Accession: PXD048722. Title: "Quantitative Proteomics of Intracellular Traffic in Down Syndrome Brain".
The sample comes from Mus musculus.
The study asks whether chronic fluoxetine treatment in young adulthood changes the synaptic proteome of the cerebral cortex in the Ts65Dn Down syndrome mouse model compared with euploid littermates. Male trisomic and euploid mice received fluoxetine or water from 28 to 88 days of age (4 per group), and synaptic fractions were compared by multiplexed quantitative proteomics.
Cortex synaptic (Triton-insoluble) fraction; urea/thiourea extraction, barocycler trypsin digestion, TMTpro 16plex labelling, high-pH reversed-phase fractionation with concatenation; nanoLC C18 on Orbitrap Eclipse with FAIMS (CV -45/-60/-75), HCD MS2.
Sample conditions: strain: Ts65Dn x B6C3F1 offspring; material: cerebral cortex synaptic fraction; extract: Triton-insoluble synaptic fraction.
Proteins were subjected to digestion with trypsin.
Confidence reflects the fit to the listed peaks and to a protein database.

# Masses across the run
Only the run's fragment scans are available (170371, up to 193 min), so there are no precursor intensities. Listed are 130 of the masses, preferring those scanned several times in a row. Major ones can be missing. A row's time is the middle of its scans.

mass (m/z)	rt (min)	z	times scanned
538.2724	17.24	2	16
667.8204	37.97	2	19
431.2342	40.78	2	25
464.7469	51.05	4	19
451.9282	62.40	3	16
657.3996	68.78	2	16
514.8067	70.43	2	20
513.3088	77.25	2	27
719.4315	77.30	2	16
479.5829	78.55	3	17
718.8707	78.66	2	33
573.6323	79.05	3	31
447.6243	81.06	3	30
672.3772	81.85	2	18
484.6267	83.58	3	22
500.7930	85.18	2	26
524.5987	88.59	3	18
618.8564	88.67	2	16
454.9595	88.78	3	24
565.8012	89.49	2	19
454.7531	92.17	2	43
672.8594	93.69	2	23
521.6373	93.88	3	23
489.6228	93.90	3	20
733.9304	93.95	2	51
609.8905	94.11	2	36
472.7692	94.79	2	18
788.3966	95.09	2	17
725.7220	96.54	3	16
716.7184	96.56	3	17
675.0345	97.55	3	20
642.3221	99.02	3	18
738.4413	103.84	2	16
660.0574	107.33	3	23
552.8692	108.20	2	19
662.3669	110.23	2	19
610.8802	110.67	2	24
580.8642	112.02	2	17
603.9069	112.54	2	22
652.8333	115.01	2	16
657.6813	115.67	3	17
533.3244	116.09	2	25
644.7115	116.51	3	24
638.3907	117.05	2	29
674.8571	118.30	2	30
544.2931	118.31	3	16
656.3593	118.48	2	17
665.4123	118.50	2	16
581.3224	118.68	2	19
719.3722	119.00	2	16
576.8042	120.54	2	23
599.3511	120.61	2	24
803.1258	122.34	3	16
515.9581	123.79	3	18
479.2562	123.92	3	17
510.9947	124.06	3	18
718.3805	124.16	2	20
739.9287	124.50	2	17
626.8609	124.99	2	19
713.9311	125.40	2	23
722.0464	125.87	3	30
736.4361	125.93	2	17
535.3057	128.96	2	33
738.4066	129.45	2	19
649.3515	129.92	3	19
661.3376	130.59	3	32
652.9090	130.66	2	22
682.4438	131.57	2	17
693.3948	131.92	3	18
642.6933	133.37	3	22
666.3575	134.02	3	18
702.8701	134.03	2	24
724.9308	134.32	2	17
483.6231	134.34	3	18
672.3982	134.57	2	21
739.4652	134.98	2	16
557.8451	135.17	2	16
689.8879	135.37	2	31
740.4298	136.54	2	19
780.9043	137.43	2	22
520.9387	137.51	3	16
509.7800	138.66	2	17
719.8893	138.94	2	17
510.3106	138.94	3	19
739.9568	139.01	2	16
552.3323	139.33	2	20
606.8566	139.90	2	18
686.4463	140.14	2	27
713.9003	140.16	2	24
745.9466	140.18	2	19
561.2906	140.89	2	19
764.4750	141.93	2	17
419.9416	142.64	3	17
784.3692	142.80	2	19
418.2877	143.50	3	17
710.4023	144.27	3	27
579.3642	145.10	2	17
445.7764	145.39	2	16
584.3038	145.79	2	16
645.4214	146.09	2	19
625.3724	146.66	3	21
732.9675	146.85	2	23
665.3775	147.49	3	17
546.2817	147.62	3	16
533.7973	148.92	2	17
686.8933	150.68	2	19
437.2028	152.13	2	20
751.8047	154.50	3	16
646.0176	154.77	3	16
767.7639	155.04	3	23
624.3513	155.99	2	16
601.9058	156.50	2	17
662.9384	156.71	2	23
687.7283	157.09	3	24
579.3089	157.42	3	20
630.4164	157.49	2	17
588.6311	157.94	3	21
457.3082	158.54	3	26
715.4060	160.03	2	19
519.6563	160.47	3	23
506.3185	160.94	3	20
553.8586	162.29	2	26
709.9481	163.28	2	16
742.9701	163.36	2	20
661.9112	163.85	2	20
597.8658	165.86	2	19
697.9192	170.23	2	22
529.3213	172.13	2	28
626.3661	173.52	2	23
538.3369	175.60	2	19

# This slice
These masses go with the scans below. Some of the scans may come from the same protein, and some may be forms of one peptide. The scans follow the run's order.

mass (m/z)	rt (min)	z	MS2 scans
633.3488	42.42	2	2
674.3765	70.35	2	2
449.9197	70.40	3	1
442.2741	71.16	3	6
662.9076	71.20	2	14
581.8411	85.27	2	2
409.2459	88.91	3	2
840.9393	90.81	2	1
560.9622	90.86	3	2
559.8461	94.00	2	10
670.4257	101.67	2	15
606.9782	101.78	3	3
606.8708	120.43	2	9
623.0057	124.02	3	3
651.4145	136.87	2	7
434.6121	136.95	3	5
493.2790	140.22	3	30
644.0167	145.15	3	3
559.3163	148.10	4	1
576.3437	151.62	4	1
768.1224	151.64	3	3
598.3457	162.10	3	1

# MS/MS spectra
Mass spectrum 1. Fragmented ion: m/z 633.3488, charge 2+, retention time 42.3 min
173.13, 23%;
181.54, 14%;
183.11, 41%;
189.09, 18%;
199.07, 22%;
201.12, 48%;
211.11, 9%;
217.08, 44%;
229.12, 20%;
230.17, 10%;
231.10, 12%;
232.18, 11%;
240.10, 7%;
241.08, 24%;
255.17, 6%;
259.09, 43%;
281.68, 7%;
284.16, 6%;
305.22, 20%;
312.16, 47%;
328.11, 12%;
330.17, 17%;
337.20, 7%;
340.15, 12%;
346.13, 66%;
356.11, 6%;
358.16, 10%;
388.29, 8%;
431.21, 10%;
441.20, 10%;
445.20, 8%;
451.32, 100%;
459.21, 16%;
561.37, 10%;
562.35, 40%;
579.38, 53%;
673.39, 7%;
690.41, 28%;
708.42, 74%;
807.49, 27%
Matches:
- LSEEVEQK(tmtpro) 99%
From: F-box only protein 41 (Fbxo41, Q6NS60)
Labelled peaks: 451.32 y1 | 708.42 y3 | 346.13 int SEE | 579.38 y2 | 201.12 b2 | 312.16 b3-H2O | 217.08 int SE | 259.09 int EE | 183.11 b2-H2O | 562.35 y2-NH3 | 690.41 y3-H2O | 807.49 y4 | 241.08 int EE-H2O | 173.13 a2 | 199.07 int SE-H2O | 305.22 intact tag | 229.12 int EV | 189.09 int SE-CO | 330.17 b3 | 459.21 b4 | 340.15 int EEV-H2O | 328.11 int SEE-H2O | 231.10 int EE-CO | 431.21 a4 | 441.20 b4-H2O | 561.37 y2-H2O | 358.16 int EEV | 211.11 int EV-H2O | 445.20 int SEEV

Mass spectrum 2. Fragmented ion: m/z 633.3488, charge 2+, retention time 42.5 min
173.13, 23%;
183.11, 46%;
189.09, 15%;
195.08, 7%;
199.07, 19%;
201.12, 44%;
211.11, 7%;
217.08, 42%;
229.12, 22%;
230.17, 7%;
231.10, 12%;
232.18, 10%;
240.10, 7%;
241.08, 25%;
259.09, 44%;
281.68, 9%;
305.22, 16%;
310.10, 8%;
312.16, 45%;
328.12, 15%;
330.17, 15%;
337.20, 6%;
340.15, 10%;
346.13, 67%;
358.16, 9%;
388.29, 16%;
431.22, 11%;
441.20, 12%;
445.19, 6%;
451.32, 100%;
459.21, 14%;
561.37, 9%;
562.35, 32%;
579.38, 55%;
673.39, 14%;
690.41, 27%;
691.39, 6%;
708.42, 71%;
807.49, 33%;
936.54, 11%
Same precursor as scan 1 and at about the same time. Shared peaks include scan 1's b2, b3, b4, y1, y2, y3 and y4.
Matches:
- LSEEVEQK(tmtpro) 99%
From: F-box only protein 41 (Fbxo41, Q6NS60)
Labelled peaks: 451.32 y1 | 708.42 y3 | 346.13 int SEE | 579.38 y2 | 183.11 b2-H2O | 312.16 b3-H2O | 259.09 int EE | 201.12 b2 | 217.08 int SE | 807.49 y4 | 562.35 y2-NH3 | 690.41 y3-H2O | 241.08 int EE-H2O | 173.13 a2 | 229.12 int EV | 199.07 int SE-H2O | 305.22 intact tag | 328.12 int SEE-H2O | 189.09 int SE-CO | 330.17 b3 | 459.21 b4 | 231.10 int EE-CO | 441.20 b4-H2O | 936.54 y5 | 431.22 a4 | 340.15 int EEV-H2O | 561.37 y2-H2O | 358.16 int EEV | 211.11 int EV-H2O | 691.39 y3-NH3 | 445.19 int SEEV

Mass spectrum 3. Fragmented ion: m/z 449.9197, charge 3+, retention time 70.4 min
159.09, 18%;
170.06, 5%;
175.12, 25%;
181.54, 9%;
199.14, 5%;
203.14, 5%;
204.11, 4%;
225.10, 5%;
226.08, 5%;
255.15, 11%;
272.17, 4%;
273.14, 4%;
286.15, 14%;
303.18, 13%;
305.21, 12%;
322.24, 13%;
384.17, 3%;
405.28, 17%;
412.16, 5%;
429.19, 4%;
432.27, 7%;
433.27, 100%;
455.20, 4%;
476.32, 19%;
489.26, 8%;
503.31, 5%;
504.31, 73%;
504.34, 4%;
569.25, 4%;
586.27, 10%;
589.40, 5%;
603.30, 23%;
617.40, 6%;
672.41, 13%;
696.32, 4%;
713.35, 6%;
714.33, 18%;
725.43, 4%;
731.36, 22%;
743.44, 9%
Matches:
- (tmtpro)-QAIQNWQR 99%
From: F-box only protein 41 (Fbxo41, Q6NS60)
Labelled peaks: 433.27 b1 | 504.31 b2 | 175.12 y1 | 603.30 y4 | 731.36 y5 | 476.32 a2 | 159.09 imm W | 714.33 y5-NH3 | 405.28 a1 | 286.15 y2-NH3 | 303.18 y2 | 305.21 intact tag | 586.27 y4-NH3 | 489.26 y3 | 617.40 b3 | 589.40 a3 | 429.19 int QNW

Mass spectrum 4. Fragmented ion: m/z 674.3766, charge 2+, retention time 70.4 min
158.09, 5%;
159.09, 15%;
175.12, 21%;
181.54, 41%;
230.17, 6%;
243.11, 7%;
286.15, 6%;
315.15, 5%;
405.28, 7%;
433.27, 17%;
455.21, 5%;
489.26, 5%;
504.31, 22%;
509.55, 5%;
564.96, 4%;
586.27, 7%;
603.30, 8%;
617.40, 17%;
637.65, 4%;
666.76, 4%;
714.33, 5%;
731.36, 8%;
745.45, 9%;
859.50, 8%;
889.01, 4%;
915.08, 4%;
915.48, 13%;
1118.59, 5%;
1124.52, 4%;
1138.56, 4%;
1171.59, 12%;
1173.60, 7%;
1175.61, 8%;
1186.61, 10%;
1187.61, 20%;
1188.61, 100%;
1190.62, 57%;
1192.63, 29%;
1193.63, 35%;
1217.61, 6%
Same neutral mass as scan 3, at another charge and at about the same time. The peaks in common include scan 3's b1, b2, b3, y1, y3, y4 and y5.
Matches:
- (tmtpro)-QAIQNWQR 99%
From: F-box only protein 41 (Fbxo41, Q6NS60)
Labelled peaks: 504.31 b2 | 175.12 y1 | 617.40 b3 | 433.27 b1 | 159.09 imm W | 915.48 y7 | 745.45 b4 | 731.36 y5 | 859.50 b5 | 603.30 y4 | 586.27 y4-NH3 | 405.28 a1 | 286.15 y2-NH3 | 489.26 y3 | 714.33 y5-NH3 | 158.09 y1-NH3

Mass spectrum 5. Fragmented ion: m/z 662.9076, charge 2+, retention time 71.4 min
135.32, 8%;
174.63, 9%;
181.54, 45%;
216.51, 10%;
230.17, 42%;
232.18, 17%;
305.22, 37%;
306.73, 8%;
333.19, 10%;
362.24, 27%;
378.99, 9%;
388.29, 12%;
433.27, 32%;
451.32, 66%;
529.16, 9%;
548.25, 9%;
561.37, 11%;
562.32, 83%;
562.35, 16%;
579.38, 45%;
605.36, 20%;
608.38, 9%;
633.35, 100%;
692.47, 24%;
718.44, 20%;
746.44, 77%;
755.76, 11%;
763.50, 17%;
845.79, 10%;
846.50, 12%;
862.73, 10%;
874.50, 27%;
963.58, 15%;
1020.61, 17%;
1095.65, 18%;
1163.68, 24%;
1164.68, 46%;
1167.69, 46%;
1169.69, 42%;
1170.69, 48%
Matches:
- (tmtpro)-GAEALQK(tmtpro) 99%
From: Calcium-transporting ATPase (Atp2b3, Q0VF55)
Labelled peaks: 633.35 b4 | 562.32 b3 | 746.44 b5 | 451.32 y1 | 579.38 y2 | 305.22 intact tag | 433.27 b2 | 362.24 b1 | 874.50 b6 | 692.47 y3 | 718.44 a5 | 605.36 a4 | 763.50 y4 | 562.35 y2-NH3 | 963.58 y6 | 846.50 a6 | 561.37 y2-H2O

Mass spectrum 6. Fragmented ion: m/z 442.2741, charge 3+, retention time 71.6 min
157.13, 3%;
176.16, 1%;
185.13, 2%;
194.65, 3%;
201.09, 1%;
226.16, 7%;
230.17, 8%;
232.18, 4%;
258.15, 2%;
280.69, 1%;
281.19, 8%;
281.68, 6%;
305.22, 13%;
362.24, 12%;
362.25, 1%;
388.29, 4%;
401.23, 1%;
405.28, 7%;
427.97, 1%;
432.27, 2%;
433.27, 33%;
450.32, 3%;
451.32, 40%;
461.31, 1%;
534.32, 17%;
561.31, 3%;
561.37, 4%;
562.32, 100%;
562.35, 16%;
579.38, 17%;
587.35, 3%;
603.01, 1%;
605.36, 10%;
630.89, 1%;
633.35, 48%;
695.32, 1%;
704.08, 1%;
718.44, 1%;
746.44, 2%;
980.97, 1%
Same neutral mass as scan 5, in a different charge state and at about the same time. Recurring here: that scan's b1, b2, b3, b4, b5, y1 and y2.
Matches:
- (tmtpro)-GAEALQK(tmtpro) 98%
From: Calcium-transporting ATPase (Atp2b3, Q0VF55)
Labelled peaks: 562.32 b3 | 633.35 b4 | 451.32 y1 | 433.27 b2 | 579.38 y2 | 534.32 a3 | 562.35 y2-NH3 | 305.22 intact tag | 362.24 b1 | 605.36 a4 | 405.28 a2 | 226.16 y1 2+ | 281.68 y2-NH3 2+ | 561.37 y2-H2O | 157.13 int AL-CO | 746.44 b5 | 185.13 int AL | 718.44 a5 | 201.09 int AE

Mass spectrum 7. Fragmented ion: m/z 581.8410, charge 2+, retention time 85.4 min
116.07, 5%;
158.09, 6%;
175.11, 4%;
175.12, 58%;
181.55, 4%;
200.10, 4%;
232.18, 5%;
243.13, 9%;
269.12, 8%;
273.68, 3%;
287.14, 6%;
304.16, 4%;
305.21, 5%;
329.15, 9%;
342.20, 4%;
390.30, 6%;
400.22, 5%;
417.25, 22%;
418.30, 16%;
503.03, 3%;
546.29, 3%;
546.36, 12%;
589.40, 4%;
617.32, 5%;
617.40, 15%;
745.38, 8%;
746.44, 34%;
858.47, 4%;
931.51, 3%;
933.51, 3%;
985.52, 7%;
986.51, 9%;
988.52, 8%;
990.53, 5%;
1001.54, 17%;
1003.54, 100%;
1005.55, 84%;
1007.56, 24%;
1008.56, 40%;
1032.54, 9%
Matches:
- (tmtpro)-LQAELER 95%
From: F-box only protein 41 (Fbxo41, Q6NS60) (or a close relative)
Labelled peaks: 175.12 y1 | 746.44 b4 | 417.25 y3 | 418.30 b1 | 617.40 b3 | 546.36 b2 | 329.15 int QAE | 745.38 y6 | 158.09 y1-NH3 | 390.30 a1 | 287.14 y2-NH3 | 305.21 intact tag | 617.32 y5 | 400.22 y3-NH3 | 589.40 a3 | 304.16 y2 | 546.29 y4

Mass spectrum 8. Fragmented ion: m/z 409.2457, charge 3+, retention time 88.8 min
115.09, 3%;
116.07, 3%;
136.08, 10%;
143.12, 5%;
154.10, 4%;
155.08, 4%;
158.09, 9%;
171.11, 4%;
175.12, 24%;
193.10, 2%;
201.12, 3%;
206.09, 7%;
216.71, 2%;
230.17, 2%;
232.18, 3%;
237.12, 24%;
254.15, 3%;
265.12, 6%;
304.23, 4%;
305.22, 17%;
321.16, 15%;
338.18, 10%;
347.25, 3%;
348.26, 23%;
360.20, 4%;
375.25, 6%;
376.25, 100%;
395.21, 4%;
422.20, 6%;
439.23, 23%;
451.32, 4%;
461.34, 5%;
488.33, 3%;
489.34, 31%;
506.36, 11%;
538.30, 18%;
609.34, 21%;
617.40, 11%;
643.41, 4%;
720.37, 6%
Matches:
- (tmtpro)-ALQAVTYR 99%
From: F-box only protein 41 (Fbxo41, Q6NS60)
Labelled peaks: 376.25 b1 | 489.34 b2 | 175.12 y1 | 237.12 int TY-CO | 348.26 a1 | 439.23 y3 | 609.34 y5 | 538.30 y4 | 305.22 intact tag | 321.16 y2-NH3 | 617.40 b3 | 338.18 y2 | 136.08 imm Y | 158.09 y1-NH3 | 422.20 y3-NH3 | 265.12 int TY | 720.37 y6-NH3 | 143.12 int AV-CO | 461.34 a2 | 171.11 int AV | 360.20 y6-H2O 2+ | 201.12 int VT

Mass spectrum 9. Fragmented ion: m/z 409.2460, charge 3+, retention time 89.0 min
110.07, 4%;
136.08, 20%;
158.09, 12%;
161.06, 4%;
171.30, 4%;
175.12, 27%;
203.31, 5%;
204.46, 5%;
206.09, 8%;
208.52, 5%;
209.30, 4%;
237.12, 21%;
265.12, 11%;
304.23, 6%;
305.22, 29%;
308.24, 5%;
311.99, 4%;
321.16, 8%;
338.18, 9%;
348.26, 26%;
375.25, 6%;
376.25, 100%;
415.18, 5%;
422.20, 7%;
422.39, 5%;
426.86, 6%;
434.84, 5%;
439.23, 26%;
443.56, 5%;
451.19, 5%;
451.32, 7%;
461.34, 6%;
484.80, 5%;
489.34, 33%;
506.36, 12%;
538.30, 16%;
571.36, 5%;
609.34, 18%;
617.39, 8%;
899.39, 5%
Same precursor as scan 8 and at about the same time. The peaks in common include scan 8's b1, b2, b3, y1, y2, y3, y4 and y5.
Matches:
- (tmtpro)-ALQAVTYR 99%
From: F-box only protein 41 (Fbxo41, Q6NS60)
Labelled peaks: 376.25 b1 | 489.34 b2 | 305.22 intact tag | 175.12 y1 | 439.23 y3 | 348.26 a1 | 237.12 int TY-CO | 136.08 imm Y | 609.34 y5 | 538.30 y4 | 158.09 y1-NH3 | 265.12 int TY | 338.18 y2 | 321.16 y2-NH3 | 617.39 b3 | 422.20 y3-NH3 | 461.34 a2

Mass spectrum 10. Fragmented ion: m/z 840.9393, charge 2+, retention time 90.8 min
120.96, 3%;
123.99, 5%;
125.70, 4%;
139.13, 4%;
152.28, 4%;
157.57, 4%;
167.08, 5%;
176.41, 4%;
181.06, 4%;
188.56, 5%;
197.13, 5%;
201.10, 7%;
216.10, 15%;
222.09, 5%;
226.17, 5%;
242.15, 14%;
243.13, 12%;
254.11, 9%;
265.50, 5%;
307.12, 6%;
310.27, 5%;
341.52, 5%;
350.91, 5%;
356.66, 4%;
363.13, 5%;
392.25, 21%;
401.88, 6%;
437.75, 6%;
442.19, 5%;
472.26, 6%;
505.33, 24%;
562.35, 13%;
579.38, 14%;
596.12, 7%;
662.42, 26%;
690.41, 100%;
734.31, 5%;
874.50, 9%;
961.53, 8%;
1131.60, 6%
Matches:
- (tmtpro)-SLGQPSSSTAGGSQL 90%
From: Syntaphilin (Snph, Q80U23)
Labelled peaks: 690.41 b4 | 662.42 a4 | 505.33 b2 | 392.25 b1 | 216.10 int SQ | 242.15 y2-H2O | 562.35 b3 | 243.13 y2-NH3 | 874.50 b6 | 961.53 b7 | 1131.60 b9-H2O

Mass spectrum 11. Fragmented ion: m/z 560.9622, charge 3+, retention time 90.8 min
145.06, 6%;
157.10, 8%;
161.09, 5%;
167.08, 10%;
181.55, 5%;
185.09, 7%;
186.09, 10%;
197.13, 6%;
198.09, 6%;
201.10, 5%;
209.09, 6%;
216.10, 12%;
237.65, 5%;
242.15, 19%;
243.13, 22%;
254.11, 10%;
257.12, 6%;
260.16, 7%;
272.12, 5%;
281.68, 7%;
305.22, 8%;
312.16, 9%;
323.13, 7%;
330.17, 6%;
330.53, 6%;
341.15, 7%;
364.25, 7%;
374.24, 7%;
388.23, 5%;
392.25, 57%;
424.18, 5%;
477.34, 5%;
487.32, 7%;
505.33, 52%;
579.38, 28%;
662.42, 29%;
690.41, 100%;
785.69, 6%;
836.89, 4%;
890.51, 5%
Same neutral mass as scan 10, at another charge and at about the same time. Recurring here: that scan's b1, b2 and b4.
Matches:
- (tmtpro)-SLGQPSSSTAGGSQL 90%
From: Syntaphilin (Snph, Q80U23)
Labelled peaks: 690.41 b4 | 392.25 b1 | 505.33 b2 | 662.42 a4 | 243.13 y2-NH3 | 242.15 y2-H2O | 216.10 int SQ | 186.09 int GQ | 167.08 int PS-H2O | 254.11 int PSS-H2O | 157.10 int PS-CO | 305.22 intact tag | 185.09 int PS | 364.25 a1 | 487.32 b2-H2O | 260.16 y2 | 330.17 y3-NH3 | 198.09 int SQ-H2O | 145.06 int GS | 272.12 int PSS | 477.34 a2

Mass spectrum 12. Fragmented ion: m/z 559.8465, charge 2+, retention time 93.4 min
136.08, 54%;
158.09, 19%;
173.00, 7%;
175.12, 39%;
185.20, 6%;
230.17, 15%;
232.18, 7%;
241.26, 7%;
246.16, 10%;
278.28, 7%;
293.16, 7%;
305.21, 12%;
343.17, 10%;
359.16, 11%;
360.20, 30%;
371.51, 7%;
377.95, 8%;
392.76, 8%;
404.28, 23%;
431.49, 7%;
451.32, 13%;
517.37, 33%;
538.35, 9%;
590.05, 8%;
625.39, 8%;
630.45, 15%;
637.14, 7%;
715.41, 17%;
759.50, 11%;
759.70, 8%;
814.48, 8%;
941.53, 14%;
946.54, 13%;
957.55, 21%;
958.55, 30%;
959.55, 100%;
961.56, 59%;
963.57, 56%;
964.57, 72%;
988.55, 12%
Matches:
- (tmtpro)-VLLENAR 99%
From: F-box only protein 41 (Fbxo41, Q6NS60)
Labelled peaks: 175.12 y1 | 517.37 b2 | 360.20 y3 | 404.28 b1 | 158.09 y1-NH3 | 715.41 y6 | 630.45 b3 | 305.21 intact tag | 759.50 b4 | 343.17 y3-NH3 | 246.16 y2

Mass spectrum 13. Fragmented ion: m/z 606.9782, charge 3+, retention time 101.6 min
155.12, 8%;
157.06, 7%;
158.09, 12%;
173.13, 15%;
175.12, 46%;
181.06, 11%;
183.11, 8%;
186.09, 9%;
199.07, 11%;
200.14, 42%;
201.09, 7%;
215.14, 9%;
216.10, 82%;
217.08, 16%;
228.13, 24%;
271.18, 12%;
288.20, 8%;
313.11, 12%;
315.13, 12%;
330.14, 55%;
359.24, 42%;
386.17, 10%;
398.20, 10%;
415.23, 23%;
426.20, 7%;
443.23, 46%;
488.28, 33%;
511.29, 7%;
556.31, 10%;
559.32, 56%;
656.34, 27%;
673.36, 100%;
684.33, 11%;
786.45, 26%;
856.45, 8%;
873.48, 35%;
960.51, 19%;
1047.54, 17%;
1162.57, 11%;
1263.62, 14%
Matches: none found

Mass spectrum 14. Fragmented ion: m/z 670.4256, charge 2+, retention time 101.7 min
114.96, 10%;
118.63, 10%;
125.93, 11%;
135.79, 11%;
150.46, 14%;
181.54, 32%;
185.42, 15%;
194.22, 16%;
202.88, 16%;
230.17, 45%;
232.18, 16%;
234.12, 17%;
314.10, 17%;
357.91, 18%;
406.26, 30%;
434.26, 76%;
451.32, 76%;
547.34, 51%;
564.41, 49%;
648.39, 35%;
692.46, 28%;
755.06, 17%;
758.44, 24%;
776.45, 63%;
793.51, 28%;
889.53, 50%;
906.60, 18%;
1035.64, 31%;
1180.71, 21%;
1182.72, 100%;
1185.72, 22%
Matches:
- (tmtpro)-ETLAGLK(tmtpro) 50%
- (tmtpro)-ELTAGLK(tmtpro) 25%
From: Proliferation marker protein Ki-67 (Mki67, E9PVX6), if the peptide is right
Labelled peaks, assuming the first: 451.32 y1 | 434.26 b1 | 776.45 b5 | 889.53 b6 | 564.41 y2 | 648.39 b3 | 406.26 a1 | 692.46 y4 | 758.44 b5-H2O | 906.60 y6

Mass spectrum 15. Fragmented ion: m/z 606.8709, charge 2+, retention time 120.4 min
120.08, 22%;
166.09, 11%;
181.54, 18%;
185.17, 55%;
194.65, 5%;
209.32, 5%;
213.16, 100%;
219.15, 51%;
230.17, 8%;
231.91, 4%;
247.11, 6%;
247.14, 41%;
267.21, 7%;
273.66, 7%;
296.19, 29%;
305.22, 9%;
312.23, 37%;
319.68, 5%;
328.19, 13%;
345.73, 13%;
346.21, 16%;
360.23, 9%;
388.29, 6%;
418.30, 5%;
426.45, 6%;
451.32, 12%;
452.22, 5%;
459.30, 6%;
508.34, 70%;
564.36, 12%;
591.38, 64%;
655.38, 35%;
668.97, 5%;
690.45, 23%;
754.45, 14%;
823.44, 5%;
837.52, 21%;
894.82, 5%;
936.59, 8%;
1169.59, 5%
Matches:
- VLVFVM(ox)GK(tmtpro) 99%
From: Profilin-2 (Pfn2, Q9JJV2)
Labelled peaks: 213.16 b2 | 508.34 y2 | 591.38 y3-CH4SO | 185.17 a2 | 219.15 int VF-CO | 247.14 int VF | 312.23 b3 | 655.38 y3 | 690.45 y4-CH4SO | 120.08 imm F | 837.52 y5-CH4SO | 346.21 int VFV | 754.45 y4 | 451.32 y1 | 305.22 intact tag | 360.23 int LVF | 936.59 y6-CH4SO | 459.30 b4 | 247.11 int VM(ox)

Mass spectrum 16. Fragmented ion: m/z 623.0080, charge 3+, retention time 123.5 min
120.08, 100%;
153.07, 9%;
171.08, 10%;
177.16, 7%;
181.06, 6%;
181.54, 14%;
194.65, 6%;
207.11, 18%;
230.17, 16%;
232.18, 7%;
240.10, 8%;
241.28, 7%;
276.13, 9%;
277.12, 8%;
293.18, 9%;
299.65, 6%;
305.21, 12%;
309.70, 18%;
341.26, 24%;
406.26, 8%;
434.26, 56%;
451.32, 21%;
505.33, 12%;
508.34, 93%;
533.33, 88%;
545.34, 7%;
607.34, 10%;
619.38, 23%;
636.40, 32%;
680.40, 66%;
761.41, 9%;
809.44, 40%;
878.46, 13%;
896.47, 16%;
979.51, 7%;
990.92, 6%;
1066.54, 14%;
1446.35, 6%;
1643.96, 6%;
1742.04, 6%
Matches:
- (tmtpro)-EVFESTSFQGK(tmtpro) 99%
From: F-box only protein 41 (Fbxo41, Q6NS60)
Labelled peaks: 120.08 imm F | 508.34 y2 | 533.33 b2 | 680.40 b3 | 434.26 b1 | 809.44 b4 | 636.40 y3 | 619.38 y3-NH3 | 451.32 y1 | 896.47 b5 | 1066.54 b7-H2O | 878.46 b5-H2O | 305.21 intact tag | 505.33 a2 | 276.13 int FQ | 277.12 int FE | 406.26 a1 | 979.51 b6-H2O

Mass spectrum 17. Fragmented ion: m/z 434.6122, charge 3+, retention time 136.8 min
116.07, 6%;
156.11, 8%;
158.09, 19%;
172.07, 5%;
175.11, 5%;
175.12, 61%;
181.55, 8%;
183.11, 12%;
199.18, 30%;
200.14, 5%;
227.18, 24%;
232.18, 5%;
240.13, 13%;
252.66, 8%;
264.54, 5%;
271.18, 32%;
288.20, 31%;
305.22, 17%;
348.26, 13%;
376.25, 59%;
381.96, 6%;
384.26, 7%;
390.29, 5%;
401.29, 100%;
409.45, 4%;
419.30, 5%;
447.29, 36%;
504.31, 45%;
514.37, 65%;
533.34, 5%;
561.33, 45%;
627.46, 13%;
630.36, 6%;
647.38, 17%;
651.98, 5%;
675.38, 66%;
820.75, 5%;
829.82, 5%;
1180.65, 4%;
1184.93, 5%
Matches:
- (tmtpro)-AAGGNLLILR 99%
From: F-box only protein 41 (Fbxo41, Q6NS60)
Labelled peaks: 401.29 y3 | 675.38 b5 | 514.37 y4 | 175.12 y1 | 376.25 b1 | 504.31 b3 | 561.33 b4 | 447.29 b2 | 271.18 y2-NH3 | 288.20 y2 | 199.18 int LL-CO | 227.18 int LL | 158.09 y1-NH3 | 647.38 a5 | 305.22 intact tag | 348.26 a1 | 627.46 y5 | 384.26 y3-NH3 | 419.30 a2 | 172.07 int GN | 533.34 a4

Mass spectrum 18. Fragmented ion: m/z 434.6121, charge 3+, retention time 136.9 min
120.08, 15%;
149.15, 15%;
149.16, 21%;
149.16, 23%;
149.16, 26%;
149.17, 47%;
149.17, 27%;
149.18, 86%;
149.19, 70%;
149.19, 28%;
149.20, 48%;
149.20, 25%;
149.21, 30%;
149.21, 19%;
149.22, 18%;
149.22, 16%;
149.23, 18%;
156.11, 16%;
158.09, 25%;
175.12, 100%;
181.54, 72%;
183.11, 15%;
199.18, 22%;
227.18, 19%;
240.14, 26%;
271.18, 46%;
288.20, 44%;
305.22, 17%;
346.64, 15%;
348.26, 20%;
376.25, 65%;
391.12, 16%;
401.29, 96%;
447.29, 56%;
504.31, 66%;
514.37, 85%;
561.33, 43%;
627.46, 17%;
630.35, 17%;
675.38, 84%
Same precursor as scan 17 and at about the same time. Recurring here: scan 17's b3, b4, b5, y1, y2, y3, y4 and y5.
Matches:
- (tmtpro)-AAGGNLLILR 99%
From: F-box only protein 41 (Fbxo41, Q6NS60)
Labelled peaks: 175.12 y1 | 401.29 y3 | 514.37 y4 | 675.38 b5 | 504.31 b3 | 376.25 b1 | 447.29 b2 | 271.18 y2-NH3 | 288.20 y2 | 561.33 b4 | 158.09 y1-NH3 | 199.18 int LL-CO | 348.26 a1 | 227.18 int LL | 627.46 y5 | 305.22 intact tag

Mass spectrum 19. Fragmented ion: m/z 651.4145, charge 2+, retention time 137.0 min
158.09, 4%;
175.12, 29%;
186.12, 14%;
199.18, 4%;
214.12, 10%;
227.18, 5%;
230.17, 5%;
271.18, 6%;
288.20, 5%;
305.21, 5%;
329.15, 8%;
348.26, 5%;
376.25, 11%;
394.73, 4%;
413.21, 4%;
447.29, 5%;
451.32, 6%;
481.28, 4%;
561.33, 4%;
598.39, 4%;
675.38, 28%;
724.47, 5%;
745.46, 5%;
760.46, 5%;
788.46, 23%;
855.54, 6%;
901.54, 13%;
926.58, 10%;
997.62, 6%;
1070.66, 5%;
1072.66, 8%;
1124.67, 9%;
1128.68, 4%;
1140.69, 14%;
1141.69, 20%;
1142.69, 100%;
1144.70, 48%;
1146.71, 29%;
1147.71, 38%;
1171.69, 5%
Same neutral mass as scan 18, in a different charge state and at about the same time. The peaks in common include that scan's b1, b2, b4, b5, y1 and y2.
Matches:
- (tmtpro)-AAGGNLLILR 99%
From: F-box only protein 41 (Fbxo41, Q6NS60)
Labelled peaks: 175.12 y1 | 675.38 b5 | 788.46 b6 | 901.54 b7 | 376.25 b1 | 926.58 y9 | 271.18 y2-NH3 | 855.54 y8 | 724.47 y6-NH3 | 760.46 a6 | 447.29 b2 | 305.21 intact tag | 288.20 y2 | 348.26 a1 | 561.33 b4 | 158.09 y1-NH3

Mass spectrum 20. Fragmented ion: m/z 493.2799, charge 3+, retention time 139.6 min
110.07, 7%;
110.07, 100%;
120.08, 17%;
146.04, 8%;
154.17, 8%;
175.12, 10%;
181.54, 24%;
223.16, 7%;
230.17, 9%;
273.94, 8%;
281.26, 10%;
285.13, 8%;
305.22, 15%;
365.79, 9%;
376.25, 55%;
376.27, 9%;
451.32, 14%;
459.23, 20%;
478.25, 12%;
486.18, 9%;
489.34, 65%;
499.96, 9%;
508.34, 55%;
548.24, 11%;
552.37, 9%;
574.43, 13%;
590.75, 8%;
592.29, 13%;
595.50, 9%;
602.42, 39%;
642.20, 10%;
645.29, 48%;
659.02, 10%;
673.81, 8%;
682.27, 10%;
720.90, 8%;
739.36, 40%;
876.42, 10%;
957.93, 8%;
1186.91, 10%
Matches:
- (tmtpro)-ALLHFNSICR 99%
From: F-box only protein 41 (Fbxo41, Q6NS60)
Labelled peaks: 110.07 imm H | 489.34 b2 | 376.25 b1 | 739.36 y6 | 602.42 b3 | 120.08 imm F | 305.22 intact tag | 574.43 a3 | 592.29 y5 | 478.25 y4 | 876.42 y7 | 175.12 y1 | 285.13 int HF

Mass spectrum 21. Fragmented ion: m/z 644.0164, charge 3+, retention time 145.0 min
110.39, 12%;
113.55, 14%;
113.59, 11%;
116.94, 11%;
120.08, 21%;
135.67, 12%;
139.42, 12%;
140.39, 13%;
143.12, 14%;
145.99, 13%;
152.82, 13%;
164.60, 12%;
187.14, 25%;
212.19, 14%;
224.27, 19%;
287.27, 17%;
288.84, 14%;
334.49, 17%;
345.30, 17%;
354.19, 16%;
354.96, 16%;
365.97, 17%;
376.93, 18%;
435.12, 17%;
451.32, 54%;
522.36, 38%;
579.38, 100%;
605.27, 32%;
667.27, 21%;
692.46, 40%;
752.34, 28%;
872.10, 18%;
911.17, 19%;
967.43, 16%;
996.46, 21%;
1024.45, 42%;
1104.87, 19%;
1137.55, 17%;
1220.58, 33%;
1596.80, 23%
Matches:
- DREGFFTNGLTLGAK(tmtpro) 99%
From: Profilin-2 (Pfn2, Q9JJV2)
Labelled peaks: 579.38 y3 | 451.32 y1 | 1024.45 b9 | 692.46 y4 | 522.36 y2 | 1220.58 b11-H2O | 605.27 b5 | 752.34 b6 | 996.46 a9 | 120.08 imm F | 1137.55 b10 | 967.43 b8

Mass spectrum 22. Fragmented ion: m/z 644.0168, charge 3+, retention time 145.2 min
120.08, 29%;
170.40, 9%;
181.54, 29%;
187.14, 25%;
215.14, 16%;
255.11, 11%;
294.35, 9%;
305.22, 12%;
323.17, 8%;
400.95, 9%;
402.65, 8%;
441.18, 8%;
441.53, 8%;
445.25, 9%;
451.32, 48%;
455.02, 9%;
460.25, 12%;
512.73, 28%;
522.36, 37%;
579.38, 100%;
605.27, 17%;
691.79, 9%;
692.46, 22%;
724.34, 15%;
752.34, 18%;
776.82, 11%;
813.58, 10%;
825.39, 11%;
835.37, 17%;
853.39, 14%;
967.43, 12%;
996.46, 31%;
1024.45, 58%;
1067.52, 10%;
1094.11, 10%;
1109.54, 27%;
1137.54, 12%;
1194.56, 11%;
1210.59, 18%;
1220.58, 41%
The same precursor as scan 21 and at about the same time. The peaks in common include that scan's b6, b8, b9, b10, y1, y2, y3 and y4.
Matches:
- DREGFFTNGLTLGAK(tmtpro) 99%
From: Profilin-2 (Pfn2, Q9JJV2)
Labelled peaks: 579.38 y3 | 1024.45 b9 | 451.32 y1 | 1220.58 b11-H2O | 522.36 y2 | 996.46 a9 | 120.08 imm F | 512.73 b9 2+ | 1109.54 a10 | 187.14 int LT-CO | 692.46 y4 | 752.34 b6 | 605.27 b5 | 835.37 b7-H2O | 215.14 int LT | 724.34 a6 | 853.39 b7 | 1137.54 b10 | 305.22 intact tag | 967.43 b8 | 825.39 a7 | 255.11 b2-NH3 | 441.18 b4-NH3

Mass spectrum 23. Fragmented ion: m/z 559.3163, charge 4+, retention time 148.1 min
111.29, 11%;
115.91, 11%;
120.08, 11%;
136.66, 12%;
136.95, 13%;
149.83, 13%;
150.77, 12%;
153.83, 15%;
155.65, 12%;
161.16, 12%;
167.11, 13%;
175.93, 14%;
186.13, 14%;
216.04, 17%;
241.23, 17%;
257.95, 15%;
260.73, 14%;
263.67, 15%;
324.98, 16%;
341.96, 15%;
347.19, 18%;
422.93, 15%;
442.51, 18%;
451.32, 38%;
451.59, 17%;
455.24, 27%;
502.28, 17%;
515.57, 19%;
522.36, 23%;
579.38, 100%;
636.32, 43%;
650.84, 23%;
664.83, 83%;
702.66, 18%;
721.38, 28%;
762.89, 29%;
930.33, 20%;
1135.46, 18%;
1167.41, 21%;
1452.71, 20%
Against scan 22, this peptide measures about 304.21 Da heavier. The peaks in common include scan 22's y1, y2 and y3. Moved by the same mass, divided by the ion's charge: that scan's b9 2+ to 664.83.
Matches:
- (tmtpro)-DREGFFTNGLTLGAK(tmtpro) 95%
From: Profilin-2 (Pfn2, Q9JJV2)
Labelled peaks: 579.38 y3 | 664.83 b9 2+ | 636.32 b8 2+ | 451.32 y1 | 762.89 b11-H2O 2+ | 721.38 b10 2+ | 455.24 b5 2+ | 522.36 y2 | 120.08 imm F

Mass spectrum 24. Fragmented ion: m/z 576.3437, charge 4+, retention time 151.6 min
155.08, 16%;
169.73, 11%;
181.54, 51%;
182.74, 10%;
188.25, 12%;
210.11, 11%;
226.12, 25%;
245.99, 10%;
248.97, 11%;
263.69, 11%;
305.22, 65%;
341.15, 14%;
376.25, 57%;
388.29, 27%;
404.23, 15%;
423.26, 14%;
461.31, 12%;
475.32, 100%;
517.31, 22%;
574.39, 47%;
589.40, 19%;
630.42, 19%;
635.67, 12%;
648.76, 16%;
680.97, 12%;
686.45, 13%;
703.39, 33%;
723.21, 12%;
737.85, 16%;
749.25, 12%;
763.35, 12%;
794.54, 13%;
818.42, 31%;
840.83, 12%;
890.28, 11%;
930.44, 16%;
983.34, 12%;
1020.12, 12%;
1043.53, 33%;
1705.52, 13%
Matches:
- (tmtpro)-AVVPGVK(tmtpro)PQDWISAAR 99%
From: Endoplasmic reticulum membrane protein complex subunit 7 (Emc7, Q9EP72)
Labelled peaks: 475.32 b2 | 305.22 intact tag | 376.25 b1 | 574.39 b3 | 1043.53 y9 | 703.39 y6 | 818.42 y7 | 226.12 int PQ | 517.31 y5 | 589.40 int GVK(tmtpro) | 630.42 b7 2+ | 155.08 int PG | 404.23 y4 | 341.15 int PQD | 686.45 int PGVK(tmtpro)

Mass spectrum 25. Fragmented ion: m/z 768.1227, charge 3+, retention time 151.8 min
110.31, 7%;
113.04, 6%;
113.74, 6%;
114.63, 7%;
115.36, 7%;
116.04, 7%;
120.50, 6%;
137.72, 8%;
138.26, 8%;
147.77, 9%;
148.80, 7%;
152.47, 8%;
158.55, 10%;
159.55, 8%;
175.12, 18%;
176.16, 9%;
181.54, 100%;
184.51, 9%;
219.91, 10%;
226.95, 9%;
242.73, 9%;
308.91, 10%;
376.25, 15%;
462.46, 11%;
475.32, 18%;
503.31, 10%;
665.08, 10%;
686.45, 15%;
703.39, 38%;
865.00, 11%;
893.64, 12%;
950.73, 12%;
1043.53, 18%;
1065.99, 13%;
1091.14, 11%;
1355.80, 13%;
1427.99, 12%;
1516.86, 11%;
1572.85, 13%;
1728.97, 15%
The same neutral mass as scan 24, at another charge and at about the same time. Recurring here: that scan's b1, b2, y6 and y9.
Matches:
- (tmtpro)-AVVPGVK(tmtpro)PQDWISAAR 90%
From: Endoplasmic reticulum membrane protein complex subunit 7 (Emc7, Q9EP72)
Labelled peaks: 703.39 y6 | 1043.53 y9 | 175.12 y1 | 475.32 b2 | 1728.97 y13 | 376.25 b1 | 686.45 int PGVK(tmtpro) | 865.00 y13 2+

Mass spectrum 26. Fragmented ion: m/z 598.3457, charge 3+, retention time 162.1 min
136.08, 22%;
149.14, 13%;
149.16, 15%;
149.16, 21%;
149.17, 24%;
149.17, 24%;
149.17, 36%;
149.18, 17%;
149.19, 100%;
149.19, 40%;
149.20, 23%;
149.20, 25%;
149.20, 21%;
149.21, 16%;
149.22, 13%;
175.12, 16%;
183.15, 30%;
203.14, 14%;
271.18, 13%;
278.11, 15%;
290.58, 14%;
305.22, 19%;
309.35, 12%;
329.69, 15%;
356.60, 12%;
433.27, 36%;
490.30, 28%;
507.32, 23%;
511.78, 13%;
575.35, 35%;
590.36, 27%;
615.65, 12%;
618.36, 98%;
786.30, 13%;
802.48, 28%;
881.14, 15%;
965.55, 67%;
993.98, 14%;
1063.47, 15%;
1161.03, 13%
Matches:
- (tmtpro)-QGQPIYNISSLLR 99%
From: Syntaphilin (Snph, Q80U23)
Labelled peaks: 618.36 b3 | 965.55 y8 | 433.27 b1 | 575.35 y5 | 802.48 y7 | 490.30 b2 | 590.36 a3 | 136.08 imm Y | 305.22 intact tag | 175.12 y1 | 271.18 y2-NH3

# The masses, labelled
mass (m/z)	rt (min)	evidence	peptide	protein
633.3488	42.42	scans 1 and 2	LSEEVEQK(tmtpro)	Fbxo41
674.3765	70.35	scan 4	(tmtpro)-QAIQNWQR	Fbxo41
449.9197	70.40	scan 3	(tmtpro)-QAIQNWQR	Fbxo41
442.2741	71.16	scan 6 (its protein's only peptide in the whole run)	(tmtpro)-GAEALQK(tmtpro)	Atp2b3 (rests on one peptide)
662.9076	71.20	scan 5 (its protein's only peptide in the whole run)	(tmtpro)-GAEALQK(tmtpro)	Atp2b3 (rests on one peptide)
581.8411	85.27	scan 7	(tmtpro)-LQAELER	Fbxo41 (or a close relative)
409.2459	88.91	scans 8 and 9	(tmtpro)-ALQAVTYR	Fbxo41
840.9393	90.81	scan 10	(tmtpro)-SLGQPSSSTAGGSQL	Snph
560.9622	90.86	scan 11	(tmtpro)-SLGQPSSSTAGGSQL	Snph
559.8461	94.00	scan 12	(tmtpro)-VLLENAR	Fbxo41
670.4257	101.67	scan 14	(tmtpro)-ETLAGLK(tmtpro) (only a guess)	Mki67, if the peptide is right
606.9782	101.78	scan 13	unlabelled	-
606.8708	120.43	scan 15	VLVFVM(ox)GK(tmtpro)	Pfn2
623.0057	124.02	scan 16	(tmtpro)-EVFESTSFQGK(tmtpro)	Fbxo41
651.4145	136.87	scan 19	(tmtpro)-AAGGNLLILR	Fbxo41
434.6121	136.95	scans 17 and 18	(tmtpro)-AAGGNLLILR	Fbxo41
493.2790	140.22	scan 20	(tmtpro)-ALLHFNSICR	Fbxo41
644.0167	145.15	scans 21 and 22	DREGFFTNGLTLGAK(tmtpro)	Pfn2
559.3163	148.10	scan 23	(tmtpro)-DREGFFTNGLTLGAK(tmtpro)	Pfn2
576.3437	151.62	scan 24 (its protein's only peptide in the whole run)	(tmtpro)-AVVPGVK(tmtpro)PQDWISAAR	Emc7 (rests on one peptide)
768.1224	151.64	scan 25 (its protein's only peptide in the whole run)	(tmtpro)-AVVPGVK(tmtpro)PQDWISAAR	Emc7 (rests on one peptide)
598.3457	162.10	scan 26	(tmtpro)-QGQPIYNISSLLR	Snph

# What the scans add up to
- Scans 1, 2, 3, 4, 7, 8, 9, 12, 16, 17, 18, 19 and 20: 8 peptides of F-box only protein 41 (Fbxo41, Q6NS60). These scans cover residues 82-92, 220-227, 235-241, 463-470, 590-596, 652-661, 683-690 and 809-818 of its 873 residues. 1 of the peptides could also come from a close relative.
- Scans 10, 11 and 26: 2 peptides of Syntaphilin (Snph, Q80U23). These scans cover residues 452-464 and 481-495 of its 495 residues.
- Scans 15, 21, 22 and 23: 2 peptides of Profilin-2 (Pfn2, Q9JJV2). These scans cover residues 55-69 and 109-116 of its 140 residues.